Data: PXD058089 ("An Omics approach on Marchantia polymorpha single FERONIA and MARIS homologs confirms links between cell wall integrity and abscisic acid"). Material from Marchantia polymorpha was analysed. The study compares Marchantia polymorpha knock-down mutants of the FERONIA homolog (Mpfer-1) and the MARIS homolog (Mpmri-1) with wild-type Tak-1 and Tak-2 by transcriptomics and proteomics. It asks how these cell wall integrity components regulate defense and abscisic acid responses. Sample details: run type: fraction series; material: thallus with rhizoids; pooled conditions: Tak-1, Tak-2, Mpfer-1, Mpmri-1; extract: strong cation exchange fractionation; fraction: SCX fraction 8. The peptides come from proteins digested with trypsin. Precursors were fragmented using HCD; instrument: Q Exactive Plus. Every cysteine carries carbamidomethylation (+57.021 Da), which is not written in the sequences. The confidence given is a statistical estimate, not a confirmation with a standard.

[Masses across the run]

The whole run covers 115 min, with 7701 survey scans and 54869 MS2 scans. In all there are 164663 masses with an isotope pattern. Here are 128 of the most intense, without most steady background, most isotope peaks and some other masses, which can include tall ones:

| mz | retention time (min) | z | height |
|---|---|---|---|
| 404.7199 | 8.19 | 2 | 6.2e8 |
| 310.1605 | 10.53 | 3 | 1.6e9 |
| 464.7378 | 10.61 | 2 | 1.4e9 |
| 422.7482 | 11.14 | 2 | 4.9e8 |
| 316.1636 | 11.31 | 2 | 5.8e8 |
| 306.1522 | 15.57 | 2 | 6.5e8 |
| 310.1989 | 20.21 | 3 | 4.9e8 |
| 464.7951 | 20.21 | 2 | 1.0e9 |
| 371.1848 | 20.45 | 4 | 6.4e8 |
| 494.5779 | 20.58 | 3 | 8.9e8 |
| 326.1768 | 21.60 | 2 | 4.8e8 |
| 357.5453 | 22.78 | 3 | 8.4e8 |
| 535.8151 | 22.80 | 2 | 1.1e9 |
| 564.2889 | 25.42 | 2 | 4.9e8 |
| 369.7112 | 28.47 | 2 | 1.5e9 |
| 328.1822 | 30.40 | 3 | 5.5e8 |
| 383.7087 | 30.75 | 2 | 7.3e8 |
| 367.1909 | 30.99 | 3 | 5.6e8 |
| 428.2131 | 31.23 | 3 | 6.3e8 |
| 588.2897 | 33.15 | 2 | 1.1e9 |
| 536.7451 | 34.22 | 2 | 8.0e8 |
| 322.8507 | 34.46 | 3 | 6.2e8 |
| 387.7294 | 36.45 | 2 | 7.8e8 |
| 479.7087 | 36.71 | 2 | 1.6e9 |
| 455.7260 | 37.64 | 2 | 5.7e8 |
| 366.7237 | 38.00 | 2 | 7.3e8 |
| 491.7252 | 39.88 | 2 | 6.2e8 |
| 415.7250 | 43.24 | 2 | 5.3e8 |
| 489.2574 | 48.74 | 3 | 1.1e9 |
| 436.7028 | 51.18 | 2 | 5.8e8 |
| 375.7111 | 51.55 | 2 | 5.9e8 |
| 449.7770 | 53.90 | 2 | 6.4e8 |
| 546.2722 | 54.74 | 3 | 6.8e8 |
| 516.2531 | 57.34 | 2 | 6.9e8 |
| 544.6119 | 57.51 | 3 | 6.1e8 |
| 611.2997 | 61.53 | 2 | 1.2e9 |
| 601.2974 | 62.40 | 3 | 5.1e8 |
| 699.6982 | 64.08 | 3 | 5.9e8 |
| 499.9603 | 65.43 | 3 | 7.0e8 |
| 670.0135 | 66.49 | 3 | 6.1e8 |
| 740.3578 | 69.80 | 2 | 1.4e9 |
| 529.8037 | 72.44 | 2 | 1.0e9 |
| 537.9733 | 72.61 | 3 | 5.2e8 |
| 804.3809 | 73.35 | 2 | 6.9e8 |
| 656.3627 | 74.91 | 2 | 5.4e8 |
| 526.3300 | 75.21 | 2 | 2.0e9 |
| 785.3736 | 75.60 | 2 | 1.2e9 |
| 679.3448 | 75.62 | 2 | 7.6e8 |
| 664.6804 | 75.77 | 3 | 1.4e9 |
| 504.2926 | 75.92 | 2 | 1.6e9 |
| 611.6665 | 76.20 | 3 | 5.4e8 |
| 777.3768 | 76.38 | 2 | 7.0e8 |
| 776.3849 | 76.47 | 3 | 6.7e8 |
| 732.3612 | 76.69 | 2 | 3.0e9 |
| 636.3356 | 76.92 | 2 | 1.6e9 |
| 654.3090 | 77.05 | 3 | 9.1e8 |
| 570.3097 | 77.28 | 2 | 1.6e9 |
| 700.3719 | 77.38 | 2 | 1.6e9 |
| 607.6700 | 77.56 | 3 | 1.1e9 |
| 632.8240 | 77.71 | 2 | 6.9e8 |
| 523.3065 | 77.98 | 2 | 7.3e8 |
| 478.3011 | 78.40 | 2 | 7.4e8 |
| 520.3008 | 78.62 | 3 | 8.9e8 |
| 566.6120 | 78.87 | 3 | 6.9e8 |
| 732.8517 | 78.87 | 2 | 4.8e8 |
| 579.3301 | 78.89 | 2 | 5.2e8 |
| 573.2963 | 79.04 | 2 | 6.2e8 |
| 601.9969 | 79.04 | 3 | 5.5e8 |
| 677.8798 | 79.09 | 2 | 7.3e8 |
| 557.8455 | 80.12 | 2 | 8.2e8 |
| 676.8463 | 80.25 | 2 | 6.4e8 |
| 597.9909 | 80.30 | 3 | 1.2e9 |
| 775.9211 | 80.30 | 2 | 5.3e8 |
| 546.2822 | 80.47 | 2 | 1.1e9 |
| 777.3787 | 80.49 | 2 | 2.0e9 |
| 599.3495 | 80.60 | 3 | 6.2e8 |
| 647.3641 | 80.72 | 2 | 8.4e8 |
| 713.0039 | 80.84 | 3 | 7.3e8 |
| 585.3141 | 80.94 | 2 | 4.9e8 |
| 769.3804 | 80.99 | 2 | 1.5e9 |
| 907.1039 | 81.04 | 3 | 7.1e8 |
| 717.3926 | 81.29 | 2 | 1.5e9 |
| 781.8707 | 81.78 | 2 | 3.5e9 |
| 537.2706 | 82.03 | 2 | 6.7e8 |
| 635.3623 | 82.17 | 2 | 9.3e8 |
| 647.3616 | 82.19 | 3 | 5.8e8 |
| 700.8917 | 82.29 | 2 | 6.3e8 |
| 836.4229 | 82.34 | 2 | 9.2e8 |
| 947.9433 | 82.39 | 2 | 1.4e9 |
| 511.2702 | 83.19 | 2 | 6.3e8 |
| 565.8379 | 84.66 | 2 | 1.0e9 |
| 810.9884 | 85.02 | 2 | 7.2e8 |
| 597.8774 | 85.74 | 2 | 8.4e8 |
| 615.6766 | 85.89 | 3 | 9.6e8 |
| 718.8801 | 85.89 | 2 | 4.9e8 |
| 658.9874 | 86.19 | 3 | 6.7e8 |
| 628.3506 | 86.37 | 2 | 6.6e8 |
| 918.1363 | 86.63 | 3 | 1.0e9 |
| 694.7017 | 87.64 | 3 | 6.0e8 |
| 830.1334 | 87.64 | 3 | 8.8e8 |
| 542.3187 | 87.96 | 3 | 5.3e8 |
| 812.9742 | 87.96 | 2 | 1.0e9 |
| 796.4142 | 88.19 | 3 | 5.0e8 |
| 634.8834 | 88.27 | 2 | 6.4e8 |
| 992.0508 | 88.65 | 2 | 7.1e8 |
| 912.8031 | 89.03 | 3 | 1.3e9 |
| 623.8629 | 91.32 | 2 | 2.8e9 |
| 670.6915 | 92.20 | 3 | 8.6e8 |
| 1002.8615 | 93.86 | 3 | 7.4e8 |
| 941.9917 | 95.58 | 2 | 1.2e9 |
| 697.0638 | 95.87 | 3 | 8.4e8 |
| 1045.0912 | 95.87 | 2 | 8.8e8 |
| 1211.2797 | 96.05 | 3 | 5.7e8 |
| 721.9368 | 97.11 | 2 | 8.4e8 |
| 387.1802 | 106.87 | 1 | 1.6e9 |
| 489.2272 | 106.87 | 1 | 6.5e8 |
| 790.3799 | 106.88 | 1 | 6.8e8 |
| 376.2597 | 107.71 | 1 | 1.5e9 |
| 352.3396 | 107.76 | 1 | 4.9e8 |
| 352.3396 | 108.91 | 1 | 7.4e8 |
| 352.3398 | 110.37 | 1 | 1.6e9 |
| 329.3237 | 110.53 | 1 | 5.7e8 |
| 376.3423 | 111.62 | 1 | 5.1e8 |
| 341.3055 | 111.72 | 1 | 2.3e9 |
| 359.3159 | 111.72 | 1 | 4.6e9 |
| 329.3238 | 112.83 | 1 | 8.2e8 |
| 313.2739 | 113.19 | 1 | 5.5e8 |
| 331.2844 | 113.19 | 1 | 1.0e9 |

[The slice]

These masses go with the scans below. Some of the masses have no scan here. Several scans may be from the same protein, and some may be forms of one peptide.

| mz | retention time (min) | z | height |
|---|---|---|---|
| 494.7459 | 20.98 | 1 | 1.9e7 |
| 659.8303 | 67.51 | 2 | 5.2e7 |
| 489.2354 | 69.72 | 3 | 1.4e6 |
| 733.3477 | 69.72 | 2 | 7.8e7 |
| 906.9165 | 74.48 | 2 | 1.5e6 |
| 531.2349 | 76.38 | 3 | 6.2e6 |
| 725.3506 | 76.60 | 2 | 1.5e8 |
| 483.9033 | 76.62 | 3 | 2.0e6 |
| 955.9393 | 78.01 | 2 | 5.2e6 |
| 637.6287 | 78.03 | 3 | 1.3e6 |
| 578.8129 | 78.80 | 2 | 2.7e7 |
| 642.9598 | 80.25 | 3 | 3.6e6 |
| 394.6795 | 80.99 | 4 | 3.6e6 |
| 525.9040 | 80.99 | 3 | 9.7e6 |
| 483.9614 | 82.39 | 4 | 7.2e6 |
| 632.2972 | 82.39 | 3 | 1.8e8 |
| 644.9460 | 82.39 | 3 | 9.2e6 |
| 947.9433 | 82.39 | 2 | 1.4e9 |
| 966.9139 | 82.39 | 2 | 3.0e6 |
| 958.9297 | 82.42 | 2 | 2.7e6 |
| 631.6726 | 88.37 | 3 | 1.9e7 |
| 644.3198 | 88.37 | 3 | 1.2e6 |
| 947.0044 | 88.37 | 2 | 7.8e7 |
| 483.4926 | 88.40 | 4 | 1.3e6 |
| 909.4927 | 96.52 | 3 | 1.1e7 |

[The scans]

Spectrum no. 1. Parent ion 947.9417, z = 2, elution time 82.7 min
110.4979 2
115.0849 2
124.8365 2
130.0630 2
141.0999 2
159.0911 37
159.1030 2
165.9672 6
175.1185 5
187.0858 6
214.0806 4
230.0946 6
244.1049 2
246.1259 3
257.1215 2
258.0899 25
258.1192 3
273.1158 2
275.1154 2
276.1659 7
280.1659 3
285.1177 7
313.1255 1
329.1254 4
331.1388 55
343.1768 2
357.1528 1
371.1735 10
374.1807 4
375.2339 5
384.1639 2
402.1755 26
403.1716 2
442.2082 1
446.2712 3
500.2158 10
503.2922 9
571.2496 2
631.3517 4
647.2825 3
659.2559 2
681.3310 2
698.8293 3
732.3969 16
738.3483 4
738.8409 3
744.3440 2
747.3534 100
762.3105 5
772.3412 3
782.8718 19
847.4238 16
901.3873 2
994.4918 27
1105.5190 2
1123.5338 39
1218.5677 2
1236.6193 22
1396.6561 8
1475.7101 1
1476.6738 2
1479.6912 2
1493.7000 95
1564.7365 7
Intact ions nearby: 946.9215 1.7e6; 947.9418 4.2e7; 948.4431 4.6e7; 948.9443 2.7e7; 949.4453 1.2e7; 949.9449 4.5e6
Peaks accounted for:
y1+ +R	175.1185
y2+ +T	276.1659
y3+ +V	375.2339
y4+ +A	446.2712
y5+ +G	503.2922
y6+ +Q	631.3517
y7+ +T	732.3969
y8+ +D	847.4238
y9+ +F	994.4918
y10+ +E	1123.5338
y11+ +I	1236.6193
y12+ +C	1396.6561
y12++	698.8293
y13+ +P	1493.7000
y13++	747.3534
y14+ +A	1564.7365
y14++	782.8718
b3+ +SGW	331.1388
b4+ +A	402.1755
b6+ +PC	659.2559
b7+ +I	772.3412
b8+ +E	901.3873
y10-H2O+	1105.5190
y13-NH3+	1476.6738
y13-H2O++	738.3483
y13-NH3++	738.8409
b3-H2O+	313.1255
b4-H2O+	384.1639
a4+	374.1807
a7+	744.3440
internal-PC-CO	230.0946
internal-GW	244.1049
internal-QGA	257.1215
internal-PC	258.0899
internal-APC	329.1254
internal-PCI	371.1735
internal-APCI	442.2082
internal-PCIE	500.2158
internal-PCIEF	647.2825
internal-PCIEFD	762.3105
imm W	159.0911
Assignment: SGWAPCIEFDTQGAVTR
Confidence: firm
Not ruled out: none

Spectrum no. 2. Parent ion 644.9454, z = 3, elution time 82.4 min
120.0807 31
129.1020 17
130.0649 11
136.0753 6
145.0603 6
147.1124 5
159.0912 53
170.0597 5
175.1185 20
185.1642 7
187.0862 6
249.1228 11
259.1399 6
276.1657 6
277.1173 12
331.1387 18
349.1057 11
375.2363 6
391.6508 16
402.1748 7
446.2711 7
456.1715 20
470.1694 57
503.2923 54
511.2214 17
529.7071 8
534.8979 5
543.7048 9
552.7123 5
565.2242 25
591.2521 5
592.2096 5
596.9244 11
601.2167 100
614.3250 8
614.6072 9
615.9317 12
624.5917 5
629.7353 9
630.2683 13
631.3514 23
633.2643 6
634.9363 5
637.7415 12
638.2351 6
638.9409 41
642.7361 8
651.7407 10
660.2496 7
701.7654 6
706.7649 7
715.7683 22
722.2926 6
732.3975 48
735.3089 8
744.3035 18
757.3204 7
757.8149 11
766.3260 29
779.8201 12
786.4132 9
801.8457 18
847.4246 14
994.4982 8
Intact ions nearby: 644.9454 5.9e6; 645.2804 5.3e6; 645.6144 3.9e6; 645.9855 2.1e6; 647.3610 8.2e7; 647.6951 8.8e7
Relative to scan 1, this peptide measures about 37.95 Da heavier. Shared peaks include scan 1's y2+, y3+, y4+, y5+, y6+, y7+, y8+ and y9+. Shifted by that mass, divided by the ion's charge: that scan's y13++ to 766.3260, y14++ to 801.8457.
Peaks accounted for:
y1+ +R	175.1185
y2+ +T	276.1657
y3+ +V	375.2363
y4+ +A	446.2711
y5+ +G	503.2923
y6+ +Q	631.3514
y7+ +T	732.3975
y8+ +D	847.4246
y9+ +F	994.4982
y13++	766.3260
y14++ +A	801.8457
y14+++	534.8979
y15+++ +W	596.9244
y16+++ +G	615.9317
b2+ +SG	145.0603
b3+ +W	331.1387
b4+ +A	402.1748
y2-NH3+	259.1399
y6-NH3+	614.3250
y13-H2O++	757.3204
y13-NH3++	757.8149
p-H2O+++	638.9409
imm F	120.0807
imm W	159.0912
Assignment: SGWAPCIEFDTQGAVTR with a calcium ion in place of two protons (+37.947 Da) (unlocalised)
Confidence: good
Not ruled out: none

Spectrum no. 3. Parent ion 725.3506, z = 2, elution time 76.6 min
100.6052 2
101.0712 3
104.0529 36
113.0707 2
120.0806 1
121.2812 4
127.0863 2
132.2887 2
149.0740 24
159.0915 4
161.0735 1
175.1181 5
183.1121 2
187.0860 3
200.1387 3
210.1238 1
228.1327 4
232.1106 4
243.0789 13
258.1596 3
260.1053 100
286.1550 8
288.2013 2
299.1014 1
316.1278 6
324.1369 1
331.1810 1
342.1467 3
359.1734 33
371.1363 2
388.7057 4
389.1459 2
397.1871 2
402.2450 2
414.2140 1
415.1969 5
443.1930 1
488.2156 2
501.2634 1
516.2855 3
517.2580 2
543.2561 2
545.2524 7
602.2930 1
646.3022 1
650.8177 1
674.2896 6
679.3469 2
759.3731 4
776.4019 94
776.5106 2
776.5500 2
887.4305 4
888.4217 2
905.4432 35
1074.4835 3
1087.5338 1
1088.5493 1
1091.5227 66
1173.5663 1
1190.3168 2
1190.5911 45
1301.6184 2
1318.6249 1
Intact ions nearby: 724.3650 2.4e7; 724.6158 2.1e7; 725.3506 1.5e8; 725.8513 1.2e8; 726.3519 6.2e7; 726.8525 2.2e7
Peaks accounted for:
y1+ +R	175.1181
y2+ +L	288.2013
y3+ +N	402.2450
y4+ +N	516.2855
y5+ +Y	679.3469
y6+ +P	776.4019
y6++	388.7057
y7+ +E	905.4432
y8+ +W	1091.5227
y9+ +V	1190.5911
b2+ +MQ	260.1053
b3+ +V	359.1734
b4+ +W	545.2524
b5+ +E	674.2896
y6-NH3+	759.3731
y7-H2O+	887.4305
y7-NH3+	888.4217
y9-NH3+	1173.5663
y10-NH3+	1301.6184
y10-H2O++	650.8177
b2-NH3+	243.0789
b3-NH3+	342.1467
a2+	232.1106
a3+	331.1810
a4+	517.2580
a5+	646.3022
internal-QV-CO	200.1387
internal-QV	228.1327
internal-VW-CO	258.1596
internal-VW	286.1550
internal-WE	316.1278
internal-VWE-H2O	397.1871
internal-QVW	414.2140
internal-VWE	415.1969
internal-QVWE	543.2561
internal-PYNNL	602.2930
imm Q	101.0712
imm M	104.0529
imm W	159.0915
Assignment: MQVWEPYNNLR
Confidence: firm
Not ruled out: none

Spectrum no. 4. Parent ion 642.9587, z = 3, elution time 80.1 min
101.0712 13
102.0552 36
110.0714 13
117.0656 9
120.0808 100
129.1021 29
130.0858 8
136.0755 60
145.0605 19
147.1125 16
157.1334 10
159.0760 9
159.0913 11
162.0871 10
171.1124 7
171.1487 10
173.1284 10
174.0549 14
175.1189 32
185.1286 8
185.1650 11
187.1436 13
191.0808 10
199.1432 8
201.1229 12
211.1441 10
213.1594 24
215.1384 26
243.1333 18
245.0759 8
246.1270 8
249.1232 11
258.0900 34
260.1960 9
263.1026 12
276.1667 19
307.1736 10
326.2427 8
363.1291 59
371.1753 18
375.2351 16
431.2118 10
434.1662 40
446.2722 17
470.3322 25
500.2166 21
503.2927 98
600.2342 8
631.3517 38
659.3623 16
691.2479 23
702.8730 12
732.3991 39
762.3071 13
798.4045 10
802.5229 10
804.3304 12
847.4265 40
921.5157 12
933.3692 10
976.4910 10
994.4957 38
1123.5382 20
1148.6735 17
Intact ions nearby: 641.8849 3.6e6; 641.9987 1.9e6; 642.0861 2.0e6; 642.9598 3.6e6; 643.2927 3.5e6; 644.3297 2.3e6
Relative to scan 1, this peptide measures about 31.99 Da heavier. Shared peaks include that scan's y3+, y4+, y5+, y6+, y7+, y8+, y9+ and y10+. Shifted by that mass: that scan's b3+ to 363.1291, b4+ to 434.1662, b6+ to 691.2479, b7+ to 804.3304, b8+ to 933.3692.
Peaks accounted for:
y1+ +R	175.1189
y2+ +T	276.1667
y3+ +V	375.2351
y4+ +A	446.2722
y5+ +G	503.2927
y6+ +Q	631.3517
y7+ +T	732.3991
y8+ +D	847.4265
y9+ +F	994.4957
y10+ +E	1123.5382
b2+ +SG	145.0605
b3+ +W(diox)	363.1291
b4+ +A	434.1662
b6+ +PC	691.2479
b7+ +I	804.3304
b8+ +E	933.3692
y6-H2O++	307.1736
y9-H2O+	976.4910
a2+	117.0656
internal-AV	171.1124
internal-VT-CO	173.1284
internal-VT	201.1229
internal-IE-CO	215.1384
internal-IE	243.1333
internal-PC	258.0900
internal-FD	263.1026
internal-PCI	371.1753
internal-PCIE	500.2166
internal-PCIEFD	762.3071
imm Q	101.0712
imm E	102.0552
imm F	120.0808
imm W	159.0913
Assignment: SGW(diox)APCIEFDTQGAVTR
Confidence: good
Not ruled out: none

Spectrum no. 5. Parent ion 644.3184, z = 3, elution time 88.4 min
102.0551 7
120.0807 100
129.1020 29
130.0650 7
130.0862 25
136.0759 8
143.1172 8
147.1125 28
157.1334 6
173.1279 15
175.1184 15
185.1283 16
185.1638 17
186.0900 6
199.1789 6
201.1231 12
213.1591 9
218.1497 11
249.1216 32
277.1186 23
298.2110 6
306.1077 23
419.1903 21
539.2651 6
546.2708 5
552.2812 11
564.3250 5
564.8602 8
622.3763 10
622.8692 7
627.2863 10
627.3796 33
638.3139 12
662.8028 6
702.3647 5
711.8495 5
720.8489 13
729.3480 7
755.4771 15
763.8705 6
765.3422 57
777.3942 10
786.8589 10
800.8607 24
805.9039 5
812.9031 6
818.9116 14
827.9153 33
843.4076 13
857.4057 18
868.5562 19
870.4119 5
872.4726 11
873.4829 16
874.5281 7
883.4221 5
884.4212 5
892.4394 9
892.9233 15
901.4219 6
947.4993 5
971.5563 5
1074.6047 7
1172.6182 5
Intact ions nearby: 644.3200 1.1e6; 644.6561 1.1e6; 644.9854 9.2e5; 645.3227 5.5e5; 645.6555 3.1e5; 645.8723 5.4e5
Peaks accounted for:
y1+ +K	147.1125
y2+ +A	218.1497
y8+	883.4221
y10++ +PP	539.2651
y13++ +SYL	720.8489
y14++ +L	777.3942
y15++ +T	827.9153
y15+++	552.2812
y16++ +E	892.4394
b2+ +FE	277.1186
y1-H2O+	129.1020
y1-NH3+	130.0862
y2-NH3+	201.1231
y13-H2O++	711.8495
y15-H2O++	818.9116
a2+	249.1216
p-H2O+++	638.3139
imm E	102.0551
imm F	120.0807
imm Y	136.0759
y8+ iso1	884.4212
Assignment: FETLSYLPPLSQDALAK + a calcium ion in place of two protons (+37.947 Da) (site open)
Confidence: good
Not ruled out: none

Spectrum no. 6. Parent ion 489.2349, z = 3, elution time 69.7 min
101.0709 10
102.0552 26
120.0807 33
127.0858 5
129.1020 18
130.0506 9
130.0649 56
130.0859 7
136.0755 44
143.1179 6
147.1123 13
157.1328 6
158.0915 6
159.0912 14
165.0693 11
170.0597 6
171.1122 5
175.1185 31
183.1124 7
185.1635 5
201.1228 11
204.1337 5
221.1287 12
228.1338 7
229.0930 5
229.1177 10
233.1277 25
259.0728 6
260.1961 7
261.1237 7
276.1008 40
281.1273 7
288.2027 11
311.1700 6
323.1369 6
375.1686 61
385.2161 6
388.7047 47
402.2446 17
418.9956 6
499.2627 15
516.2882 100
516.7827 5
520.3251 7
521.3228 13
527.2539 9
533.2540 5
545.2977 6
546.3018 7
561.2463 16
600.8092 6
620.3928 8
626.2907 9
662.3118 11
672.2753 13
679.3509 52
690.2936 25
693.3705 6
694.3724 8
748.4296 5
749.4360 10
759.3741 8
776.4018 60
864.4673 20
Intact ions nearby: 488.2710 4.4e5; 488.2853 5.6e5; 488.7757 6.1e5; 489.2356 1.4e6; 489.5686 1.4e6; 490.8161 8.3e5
Relative to scan 3, this peptide measures about 16.00 Da heavier. The peaks in common include scan 3's y1+, y2+, y3+, y4+, y5+, y6+ and y6++. Shifted by that mass: that scan's b2+ to 276.1008, b3+ to 375.1686, b4+ to 561.2463, b5+ to 690.2936.
Peaks accounted for:
y1+ +R	175.1185
y2+ +L	288.2027
y3+ +N	402.2446
y4+ +N	516.2882
y5+ +Y	679.3509
y6+ +P	776.4018
y6++	388.7047
b2+ +M(ox)Q	276.1008
b3+ +V	375.1686
b4+ +W	561.2463
b5+ +E	690.2936
y1-NH3+	158.0915
y3-NH3+	385.2161
y4-NH3+	499.2627
y6-NH3+	759.3741
b2-NH3+	259.0728
b3-CH4SO+	311.1700
b5-CH4SO+	626.2907
b5-H2O+	672.2753
a4+	533.2540
internal-QV	228.1338
internal-NN	229.0930
internal-PY-CO	233.1277
internal-PY	261.1237
imm Q	101.0709
imm E	102.0552
imm Y	136.0755
imm W	159.0912
Assignment: M(ox)QVWEPYNNLR
Confidence: firm
Not ruled out: none

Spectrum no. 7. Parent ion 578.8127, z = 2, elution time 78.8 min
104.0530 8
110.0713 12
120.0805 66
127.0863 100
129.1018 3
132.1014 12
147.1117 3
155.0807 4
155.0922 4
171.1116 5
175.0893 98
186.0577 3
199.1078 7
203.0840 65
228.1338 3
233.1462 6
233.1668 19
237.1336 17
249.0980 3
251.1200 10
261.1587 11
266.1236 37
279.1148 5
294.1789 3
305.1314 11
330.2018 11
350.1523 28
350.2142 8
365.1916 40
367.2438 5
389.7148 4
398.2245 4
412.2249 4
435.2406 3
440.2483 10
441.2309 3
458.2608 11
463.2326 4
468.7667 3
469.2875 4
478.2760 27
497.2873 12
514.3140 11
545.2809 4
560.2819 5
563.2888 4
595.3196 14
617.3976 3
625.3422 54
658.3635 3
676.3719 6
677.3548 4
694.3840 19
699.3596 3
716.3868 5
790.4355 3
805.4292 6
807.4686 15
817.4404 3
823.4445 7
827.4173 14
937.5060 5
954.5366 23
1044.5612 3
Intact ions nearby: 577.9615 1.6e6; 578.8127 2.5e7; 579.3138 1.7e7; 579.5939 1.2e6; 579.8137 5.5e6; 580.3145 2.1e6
Peaks accounted for:
y1+ +L	132.1014
y2+ +T	233.1462
y3+ +P	330.2018
y4+ +Q	458.2608
y5+ +H	595.3196
y6+ +V	694.3840
y7+ +I	807.4686
y8+ +F	954.5366
b2+ +AM	203.0840
b3+ +F	350.1523
b4+ +I	463.2326
b6+ +VH	699.3596
b7+ +Q	827.4173
y4-H2O+	440.2483
y4-NH3+	441.2309
y6-H2O+	676.3719
y6-NH3+	677.3548
y7-NH3+	790.4355
y8-NH3+	937.5060
y8-H2O++	468.7667
a2+	175.0893
a4+	435.2406
internal-PT-CO	171.1116
internal-PT	199.1078
internal-VH	237.1336
internal-MF-CO	251.1200
internal-FI	261.1587
internal-HQ	266.1236
internal-MF	279.1148
internal-IVH	350.2142
internal-VHQ	365.1916
internal-IVHQ	478.2760
internal-FIVH	497.2873
imm M	104.0530
imm H	110.0713
imm F	120.0805
Assignment: AMFIVHQPTL
Confidence: firm
Not ruled out: none

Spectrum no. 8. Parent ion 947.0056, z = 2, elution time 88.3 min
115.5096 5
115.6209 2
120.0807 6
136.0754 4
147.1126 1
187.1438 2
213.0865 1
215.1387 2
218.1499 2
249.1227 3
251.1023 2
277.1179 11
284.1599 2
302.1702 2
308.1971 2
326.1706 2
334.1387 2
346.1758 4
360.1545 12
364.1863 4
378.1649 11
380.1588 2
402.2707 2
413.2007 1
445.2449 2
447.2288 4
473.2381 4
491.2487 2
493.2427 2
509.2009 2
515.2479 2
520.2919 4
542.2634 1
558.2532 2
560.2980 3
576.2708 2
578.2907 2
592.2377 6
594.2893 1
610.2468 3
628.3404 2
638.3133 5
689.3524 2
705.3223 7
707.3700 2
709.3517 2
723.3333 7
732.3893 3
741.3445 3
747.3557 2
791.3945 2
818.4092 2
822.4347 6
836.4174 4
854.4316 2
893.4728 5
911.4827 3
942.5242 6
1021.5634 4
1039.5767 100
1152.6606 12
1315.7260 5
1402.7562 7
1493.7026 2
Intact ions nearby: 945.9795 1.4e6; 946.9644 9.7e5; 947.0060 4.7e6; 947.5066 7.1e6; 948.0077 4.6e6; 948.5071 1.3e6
Compared with scan 5, this peptide measures about 37.94 Da lighter. Recurring here: scan 5's b2+, y1+ and y2+. Shifted by that mass, divided by the ion's charge: that scan's y10++ to 520.2919.
Peaks accounted for:
y1+ +K	147.1126
y2+ +A	218.1499
y4+ +AL	402.2707
y7+ +SQD	732.3893
y9+ +PL	942.5242
y10+ +P	1039.5767
y10++	520.2919
y11+ +L	1152.6606
y12+ +Y	1315.7260
y13+ +S	1402.7562
b2+ +FE	277.1179
b3+ +T	378.1649
b4+ +L	491.2487
b6+ +SY	741.3445
b7+ +L	854.4316
y10-H2O+	1021.5634
b3-H2O+	360.1545
b4-H2O+	473.2381
b6-H2O+	723.3333
b7-H2O+	836.4174
a2+	249.1227
internal-TL-CO	187.1438
internal-TL	215.1387
internal-SY	251.1023
internal-TLS-H2O	284.1599
internal-TLS	302.1702
internal-LPP	308.1971
internal-LSY-H2O	346.1758
internal-LSY	364.1863
internal-PPLSQD	638.3133
imm F	120.0807
imm Y	136.0754
Assignment: FETLSYLPPLSQDALAK
Confidence: firm
Not ruled out: none

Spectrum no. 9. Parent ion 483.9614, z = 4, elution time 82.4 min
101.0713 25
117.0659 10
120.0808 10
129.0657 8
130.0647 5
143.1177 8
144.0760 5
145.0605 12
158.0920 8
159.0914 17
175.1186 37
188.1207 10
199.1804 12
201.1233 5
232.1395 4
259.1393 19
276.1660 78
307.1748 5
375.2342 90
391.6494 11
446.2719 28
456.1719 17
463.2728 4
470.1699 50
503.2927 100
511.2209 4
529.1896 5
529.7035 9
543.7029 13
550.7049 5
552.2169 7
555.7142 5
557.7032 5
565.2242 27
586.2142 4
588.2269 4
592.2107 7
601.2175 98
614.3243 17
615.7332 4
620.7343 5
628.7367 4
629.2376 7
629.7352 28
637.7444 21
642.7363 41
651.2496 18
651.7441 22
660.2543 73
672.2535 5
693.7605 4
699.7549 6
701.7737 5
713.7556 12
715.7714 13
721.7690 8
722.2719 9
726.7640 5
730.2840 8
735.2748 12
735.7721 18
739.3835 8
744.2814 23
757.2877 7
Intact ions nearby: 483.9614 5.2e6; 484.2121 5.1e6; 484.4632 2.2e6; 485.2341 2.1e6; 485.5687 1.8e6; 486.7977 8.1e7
Peaks accounted for:
y1+ +R	175.1186
y2+ +T	276.1660
y3+ +V	375.2342
y3++	188.1207
y4+ +A	446.2719
y5+ +G	503.2927
b2+ +SG	145.0605
y1-NH3+	158.0920
y2-NH3+	259.1393
y6-NH3+	614.3243
y6-H2O++	307.1748
a2+	117.0659
imm Q	101.0713
imm F	120.0808
imm W	159.0914
Assignment: SGWAPCIEFDTQGAVTR with a calcium ion in place of two protons (+37.947 Da) (unlocalised)
Confidence: tentative
Not ruled out: none

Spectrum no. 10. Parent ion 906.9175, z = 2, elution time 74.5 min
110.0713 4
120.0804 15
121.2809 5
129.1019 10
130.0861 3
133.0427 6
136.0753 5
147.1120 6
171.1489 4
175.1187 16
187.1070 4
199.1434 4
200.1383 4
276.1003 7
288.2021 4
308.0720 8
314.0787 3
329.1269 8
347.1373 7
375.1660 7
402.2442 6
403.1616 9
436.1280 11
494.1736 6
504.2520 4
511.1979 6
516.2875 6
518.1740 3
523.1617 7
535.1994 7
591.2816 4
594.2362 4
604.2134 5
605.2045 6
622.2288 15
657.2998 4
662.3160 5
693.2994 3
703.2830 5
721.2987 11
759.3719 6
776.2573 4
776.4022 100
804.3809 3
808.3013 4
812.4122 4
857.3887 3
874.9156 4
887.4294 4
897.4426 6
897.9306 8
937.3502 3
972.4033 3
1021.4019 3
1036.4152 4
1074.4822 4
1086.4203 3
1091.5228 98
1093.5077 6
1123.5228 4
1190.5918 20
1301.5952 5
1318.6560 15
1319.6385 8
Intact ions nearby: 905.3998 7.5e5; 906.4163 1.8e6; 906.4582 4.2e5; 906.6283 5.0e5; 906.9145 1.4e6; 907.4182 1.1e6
Peaks accounted for:
y1+ +R	175.1187
y2+ +L	288.2021
y3+ +N	402.2442
y4+ +N	516.2875
y6+ +PY	776.4022
y8+ +WE	1091.5228
y9+ +V	1190.5918
y10+ +Q	1318.6560
b2+ +VS	187.1070
b3+ +C	347.1373
b4+ +M(ox)	494.1736
b5+ +Q	622.2288
b6+ +V	721.2987
b8+ +WE	1036.4152
y6-NH3+	759.3719
y7-H2O+	887.4294
b3-H2O+	329.1269
b5-NH3+	605.2045
b6-CH4SO+	657.2998
b6-H2O+	703.2830
a5+	594.2362
a6+	693.2994
internal-M(ox)Q	276.1003
internal-CM(ox)	308.0720
internal-M(ox)QV	375.1660
internal-CM(ox)Q	436.1280
internal-SCM(ox)Q	523.1617
internal-CM(ox)QV	535.1994
imm C(cam)	133.0427
imm Y	136.0753
Assignment: VSCM(ox)QVWEPYNNLR via the M+1 peak
Confidence: firm
Not ruled out: none

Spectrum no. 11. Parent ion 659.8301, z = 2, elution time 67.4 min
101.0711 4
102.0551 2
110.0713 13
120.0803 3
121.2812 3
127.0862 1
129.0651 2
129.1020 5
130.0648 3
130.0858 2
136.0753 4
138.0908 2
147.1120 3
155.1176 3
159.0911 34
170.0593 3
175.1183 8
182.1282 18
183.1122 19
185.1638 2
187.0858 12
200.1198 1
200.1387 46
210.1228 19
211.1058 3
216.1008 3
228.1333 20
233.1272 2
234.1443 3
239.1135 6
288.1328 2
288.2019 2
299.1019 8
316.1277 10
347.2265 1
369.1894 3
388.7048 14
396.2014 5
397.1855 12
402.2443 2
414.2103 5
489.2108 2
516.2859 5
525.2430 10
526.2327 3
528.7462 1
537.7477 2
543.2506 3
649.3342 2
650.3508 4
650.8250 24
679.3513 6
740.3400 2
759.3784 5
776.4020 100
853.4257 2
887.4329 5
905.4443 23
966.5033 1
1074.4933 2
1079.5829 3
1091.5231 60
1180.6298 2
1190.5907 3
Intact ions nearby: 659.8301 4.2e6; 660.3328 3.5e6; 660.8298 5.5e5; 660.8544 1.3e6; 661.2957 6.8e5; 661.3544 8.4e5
Relative to scan 3, this peptide measures about 131.04 Da lighter. Recurring here: that scan's y3+, y4+, y5+, y6+, y6++, y7+, y8+ and y9+. Shifted by that mass: that scan's b3+ to 228.1333 (b2+ here), b4+ to 414.2103 (b3+ here), b5+ to 543.2506 (b4+ here).
Peaks accounted for:
y1+ +R	175.1183
y2+ +L	288.2019
y3+ +N	402.2443
y4+ +N	516.2859
y5+ +Y	679.3513
y6+ +P	776.4020
y6++	388.7048
y7+ +E	905.4443
y8+ +W	1091.5231
y9+ +V	1190.5907
b2+ +QV	228.1333
b3+ +W	414.2103
b4+ +E	543.2506
y6-NH3+	759.3784
y7-H2O+	887.4329
y8-NH3+	1074.4933
y8-NH3++	537.7477
b2-H2O+	210.1228
b2-NH3+	211.1058
b3-H2O+	396.2014
b3-NH3+	397.1855
b4-H2O+	525.2430
b4-NH3+	526.2327
a1+	101.0711
a2+	200.1387
p-H2O++	650.8250
internal-WE-CO	288.1328
internal-WE	316.1277
internal-PYNN	489.2108
imm E	102.0551
imm Y	136.0753
imm W	159.0911
Assignment: QVWEPYNNLR
Confidence: firm
Not ruled out: none

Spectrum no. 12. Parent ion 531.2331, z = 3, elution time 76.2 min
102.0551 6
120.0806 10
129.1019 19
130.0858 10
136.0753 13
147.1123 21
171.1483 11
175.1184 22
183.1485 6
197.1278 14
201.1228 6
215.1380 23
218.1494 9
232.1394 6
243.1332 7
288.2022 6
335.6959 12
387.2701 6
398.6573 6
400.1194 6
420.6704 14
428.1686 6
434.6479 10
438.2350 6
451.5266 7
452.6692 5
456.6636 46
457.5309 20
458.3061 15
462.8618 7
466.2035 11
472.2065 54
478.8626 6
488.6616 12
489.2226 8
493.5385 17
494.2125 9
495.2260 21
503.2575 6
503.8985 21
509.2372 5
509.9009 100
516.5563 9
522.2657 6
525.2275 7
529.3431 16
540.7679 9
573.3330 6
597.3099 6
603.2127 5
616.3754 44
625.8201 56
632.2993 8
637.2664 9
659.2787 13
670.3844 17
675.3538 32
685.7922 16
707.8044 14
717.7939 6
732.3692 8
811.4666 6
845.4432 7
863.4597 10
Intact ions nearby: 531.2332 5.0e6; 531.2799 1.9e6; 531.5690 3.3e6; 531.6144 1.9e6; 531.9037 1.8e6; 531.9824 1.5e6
Peaks accounted for:
y1+ +R	175.1184
y2+ +L	288.2022
y3+ +V	387.2701
y4+ +A	458.3061
y5+ +A	529.3431
y6+ +S	616.3754
y13+++	493.5385
a2+	183.1485
p-CH4SO+++	509.9009
p-H2O+++	525.2275
imm F	120.0806
Assignment: LPM(ox)FGCTDSAAVLR and a calcium ion in place of two protons (+37.947 Da), position not fixed by the fragments
Confidence: tentative
Not ruled out: none

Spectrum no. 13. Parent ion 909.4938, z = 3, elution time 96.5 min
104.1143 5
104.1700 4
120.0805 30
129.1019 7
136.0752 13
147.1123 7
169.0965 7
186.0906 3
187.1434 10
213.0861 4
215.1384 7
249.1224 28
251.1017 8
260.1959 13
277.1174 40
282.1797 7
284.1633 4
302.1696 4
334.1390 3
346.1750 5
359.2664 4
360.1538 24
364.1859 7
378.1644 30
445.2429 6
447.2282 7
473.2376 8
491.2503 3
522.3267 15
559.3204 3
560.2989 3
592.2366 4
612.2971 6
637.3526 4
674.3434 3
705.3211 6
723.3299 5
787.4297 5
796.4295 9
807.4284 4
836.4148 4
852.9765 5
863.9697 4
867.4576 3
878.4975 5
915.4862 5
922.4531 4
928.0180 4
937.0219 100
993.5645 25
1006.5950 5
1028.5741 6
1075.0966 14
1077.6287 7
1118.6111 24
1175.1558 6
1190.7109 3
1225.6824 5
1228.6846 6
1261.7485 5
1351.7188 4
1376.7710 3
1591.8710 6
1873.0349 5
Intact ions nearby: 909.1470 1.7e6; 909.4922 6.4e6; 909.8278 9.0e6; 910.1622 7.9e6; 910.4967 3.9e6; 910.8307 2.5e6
Peaks accounted for:
y1+ +K	147.1123
y2+ +I	260.1959
y3+ +V	359.2664
y4+ +Y	522.3267
y5+ +D	637.3526
y7+ +QI	878.4975
y8+ +K	1006.5950
y9+ +A	1077.6287
y10+ +L	1190.7109
y11+ +A	1261.7485
y12+ +D	1376.7710
y14+ +SQ	1591.8710
y14++	796.4295
y15++ +L	852.9765
y17+ +PA	1873.0349
y17++	937.0219
y18++ +L	993.5645
y19++ +Y	1075.0966
y20++ +S	1118.6111
y21++ +L	1175.1558
y22++ +T	1225.6824
b2+ +FE	277.1174
b3+ +T	378.1644
b4+ +L	491.2503
y1-H2O+	129.1019
y14-H2O++	787.4297
y17-H2O++	928.0180
b3-H2O+	360.1538
b4-H2O+	473.2376
b6-H2O+	723.3299
b7-H2O+	836.4148
a2+	249.1224
internal-PA	169.0965
internal-TL-CO	187.1434
internal-TL	215.1384
internal-SY	251.1017
internal-LPA	282.1797
internal-TLS	302.1696
internal-LSY-H2O	346.1750
internal-LSY	364.1859
internal-YLPA	445.2429
internal-PALSQD	612.2971
imm F	120.0805
imm Y	136.0752
Assignment: FETLSYLPALSQDALAKQIDYVIK
Confidence: firm
Not ruled out: none

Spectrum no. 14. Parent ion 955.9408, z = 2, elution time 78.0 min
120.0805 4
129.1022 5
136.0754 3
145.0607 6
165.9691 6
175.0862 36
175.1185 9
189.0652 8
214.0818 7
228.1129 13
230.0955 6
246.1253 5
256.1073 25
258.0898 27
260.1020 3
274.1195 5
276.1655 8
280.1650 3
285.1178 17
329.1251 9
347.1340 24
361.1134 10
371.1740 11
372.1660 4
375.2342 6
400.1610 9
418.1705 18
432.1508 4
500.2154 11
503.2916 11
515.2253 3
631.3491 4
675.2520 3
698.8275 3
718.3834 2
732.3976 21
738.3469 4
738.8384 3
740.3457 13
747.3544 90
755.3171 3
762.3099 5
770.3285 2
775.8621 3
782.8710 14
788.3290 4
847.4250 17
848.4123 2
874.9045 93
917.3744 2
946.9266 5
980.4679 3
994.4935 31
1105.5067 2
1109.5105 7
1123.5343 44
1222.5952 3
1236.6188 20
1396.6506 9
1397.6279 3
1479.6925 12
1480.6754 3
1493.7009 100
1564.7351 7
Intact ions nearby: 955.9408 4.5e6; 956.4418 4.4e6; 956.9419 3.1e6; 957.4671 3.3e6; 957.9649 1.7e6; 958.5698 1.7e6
Against scan 1, this peptide measures about 16.00 Da heavier. The peaks in common include scan 1's y10+, y11+, y12+, y12++, y13+, y13++, y14+ and y14++. Shifted by that mass: scan 1's b3+ to 347.1340, b4+ to 418.1705, b6+ to 675.2520, b8+ to 917.3744.
Peaks accounted for:
y1+ +R	175.1185
y2+ +T	276.1655
y3+ +V	375.2342
y5+ +GA	503.2916
y6+ +Q	631.3491
y7+ +T	732.3976
y8+ +D	847.4250
y9+ +F	994.4935
y10+ +E	1123.5343
y11+ +I	1236.6188
y12+ +C	1396.6506
y12++	698.8275
y13+ +P	1493.7009
y13++	747.3544
y14+ +A	1564.7351
y14++	782.8710
b2+ +SG	145.0607
b3+ +W(ox)	347.1340
b4+ +A	418.1705
b5+ +P	515.2253
b6+ +C	675.2520
b8+ +IE	917.3744
y13-H2O++	738.3469
y13-NH3++	738.8384
y15-H2O++	874.9045
b3-H2O+	329.1251
b4-H2O+	400.1610
b7-H2O+	770.3285
p-H2O++	946.9266
internal-PC-CO	230.0955
internal-W(ox)A-CO	246.1253
internal-PC	258.0898
internal-GW(ox)	260.1020
internal-W(ox)A	274.1195
internal-PCI	371.1740
internal-PCIE	500.2154
internal-PCIEFD	762.3099
imm F	120.0805
Assignment: SGW(ox)APCIEFDTQGAVTR
Confidence: good
Not ruled out: none

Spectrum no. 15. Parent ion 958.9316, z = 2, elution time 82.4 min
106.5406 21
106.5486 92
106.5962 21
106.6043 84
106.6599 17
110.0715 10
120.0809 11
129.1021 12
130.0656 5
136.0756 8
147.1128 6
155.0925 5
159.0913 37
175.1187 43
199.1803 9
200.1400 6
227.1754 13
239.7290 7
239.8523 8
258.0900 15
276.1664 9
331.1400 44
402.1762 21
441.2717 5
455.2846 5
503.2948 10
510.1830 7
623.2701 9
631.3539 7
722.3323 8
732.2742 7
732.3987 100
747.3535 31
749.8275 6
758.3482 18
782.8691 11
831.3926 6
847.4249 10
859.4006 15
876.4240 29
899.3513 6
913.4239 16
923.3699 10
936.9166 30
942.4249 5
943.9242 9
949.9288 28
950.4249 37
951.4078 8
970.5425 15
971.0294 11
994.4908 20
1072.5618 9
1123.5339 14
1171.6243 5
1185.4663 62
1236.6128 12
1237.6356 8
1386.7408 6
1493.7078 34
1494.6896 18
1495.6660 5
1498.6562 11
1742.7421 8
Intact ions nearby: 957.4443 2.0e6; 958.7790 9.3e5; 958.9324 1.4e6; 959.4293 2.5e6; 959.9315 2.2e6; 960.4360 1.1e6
Peaks accounted for: none made
Assignment: not identified

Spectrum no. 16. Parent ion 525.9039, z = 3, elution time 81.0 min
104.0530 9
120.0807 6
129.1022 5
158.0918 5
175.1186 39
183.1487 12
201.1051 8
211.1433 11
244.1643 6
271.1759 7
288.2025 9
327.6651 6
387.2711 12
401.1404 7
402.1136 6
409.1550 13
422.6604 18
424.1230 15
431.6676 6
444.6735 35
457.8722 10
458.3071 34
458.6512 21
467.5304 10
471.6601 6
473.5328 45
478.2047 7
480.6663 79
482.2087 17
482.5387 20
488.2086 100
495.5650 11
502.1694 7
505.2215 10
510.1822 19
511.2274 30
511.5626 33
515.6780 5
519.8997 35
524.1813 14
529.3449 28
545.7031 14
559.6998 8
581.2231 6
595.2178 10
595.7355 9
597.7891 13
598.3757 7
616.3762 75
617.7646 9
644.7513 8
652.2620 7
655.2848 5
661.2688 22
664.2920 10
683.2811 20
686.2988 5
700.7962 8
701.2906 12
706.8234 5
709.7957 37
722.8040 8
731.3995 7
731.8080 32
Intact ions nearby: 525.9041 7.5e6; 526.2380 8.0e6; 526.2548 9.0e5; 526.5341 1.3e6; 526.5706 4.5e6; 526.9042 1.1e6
Peaks accounted for:
y1+ +R	175.1186
y2+ +L	288.2025
y3+ +V	387.2711
y4+ +A	458.3071
y5+ +A	529.3449
y6+ +S	616.3762
y11++	617.7646
y12++ +M	683.2811
y13++ +P	731.8080
y13+++	488.2086
b2+ +LP	211.1433
y1-NH3+	158.0918
y2-NH3+	271.1759
y13-H2O++	722.8040
a2+	183.1487
p-H2O+++	519.8997
imm M	104.0530
imm F	120.0807
Assignment: LPMFGCTDSAAVLR with a calcium ion in place of two protons (+37.947 Da) (unlocalised)
Confidence: good
Not ruled out: none

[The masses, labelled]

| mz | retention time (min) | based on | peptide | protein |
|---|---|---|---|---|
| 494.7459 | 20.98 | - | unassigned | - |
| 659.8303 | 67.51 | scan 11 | QVWEPYNNLR | RBCS |
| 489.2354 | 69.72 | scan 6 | M(ox)QVWEPYNNLR | RBCS |
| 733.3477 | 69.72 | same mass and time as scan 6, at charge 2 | M(ox)QVWEPYNNLR | RBCS |
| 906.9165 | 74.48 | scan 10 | VSCM(ox)QVWEPYNNLR via the M+1 peak | RBCS |
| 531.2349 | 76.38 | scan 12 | LPM(ox)FGCTDSAAVLR and a calcium ion in place of two protons (+37.947 Da), position not fixed by the fragments (only a guess) | a variant or close relative of RBCS, if the peptide is right |
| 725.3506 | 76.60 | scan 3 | MQVWEPYNNLR | RBCS |
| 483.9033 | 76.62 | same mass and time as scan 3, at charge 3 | MQVWEPYNNLR | RBCS |
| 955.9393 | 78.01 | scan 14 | SGW(ox)APCIEFDTQGAVTR | a variant or close relative of RBCS |
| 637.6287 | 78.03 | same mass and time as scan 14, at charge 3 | SGW(ox)APCIEFDTQGAVTR | a variant or close relative of RBCS |
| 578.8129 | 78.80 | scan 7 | AMFIVHQPTL | a variant or close relative of RBCS |
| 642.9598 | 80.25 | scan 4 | SGW(diox)APCIEFDTQGAVTR | a variant or close relative of RBCS |
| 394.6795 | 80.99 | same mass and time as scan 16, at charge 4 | LPMFGCTDSAAVLR plus a calcium ion in place of two protons (+37.947 Da), site not determined | a variant or close relative of RBCS |
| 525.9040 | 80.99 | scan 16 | LPMFGCTDSAAVLR + a calcium ion in place of two protons (+37.947 Da) (site open) | a variant or close relative of RBCS |
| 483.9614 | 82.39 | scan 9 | SGWAPCIEFDTQGAVTR with a calcium ion in place of two protons (+37.947 Da); the site is not settled (only a guess) | a variant or close relative of RBCS, if the peptide is right |
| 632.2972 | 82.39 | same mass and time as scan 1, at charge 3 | SGWAPCIEFDTQGAVTR | a variant or close relative of RBCS |
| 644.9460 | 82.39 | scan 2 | SGWAPCIEFDTQGAVTR + a calcium ion in place of two protons (+37.947 Da) (site open) | a variant or close relative of RBCS |
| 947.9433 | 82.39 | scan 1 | SGWAPCIEFDTQGAVTR | a variant or close relative of RBCS |
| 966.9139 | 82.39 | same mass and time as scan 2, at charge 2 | SGWAPCIEFDTQGAVTR plus a calcium ion in place of two protons (+37.947 Da), site not determined | a variant or close relative of RBCS |
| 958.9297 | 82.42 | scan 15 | unassigned | - |
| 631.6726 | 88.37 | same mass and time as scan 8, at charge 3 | FETLSYLPPLSQDALAK | a variant or close relative of RBCS |
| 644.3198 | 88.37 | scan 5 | FETLSYLPPLSQDALAK, carrying a calcium ion in place of two protons (+37.947 Da) at an undetermined site | a variant or close relative of RBCS |
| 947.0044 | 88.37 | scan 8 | FETLSYLPPLSQDALAK | a variant or close relative of RBCS |
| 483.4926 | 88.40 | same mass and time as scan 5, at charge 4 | FETLSYLPPLSQDALAK with a calcium ion in place of two protons (+37.947 Da) (unlocalised) | a variant or close relative of RBCS |
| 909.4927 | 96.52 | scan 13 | FETLSYLPALSQDALAKQIDYVIK | RBCS |

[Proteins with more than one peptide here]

- Scans 1, 2, 3, 4, 5, 6, 7, 8, 10, 11, 13, 14 and 16: 8 peptides of Ribulose bisphosphate carboxylase small subunit, chloroplastic (RBCS, A0A176WD83) or of its close relatives. Scans 9 and 12 may belong here too.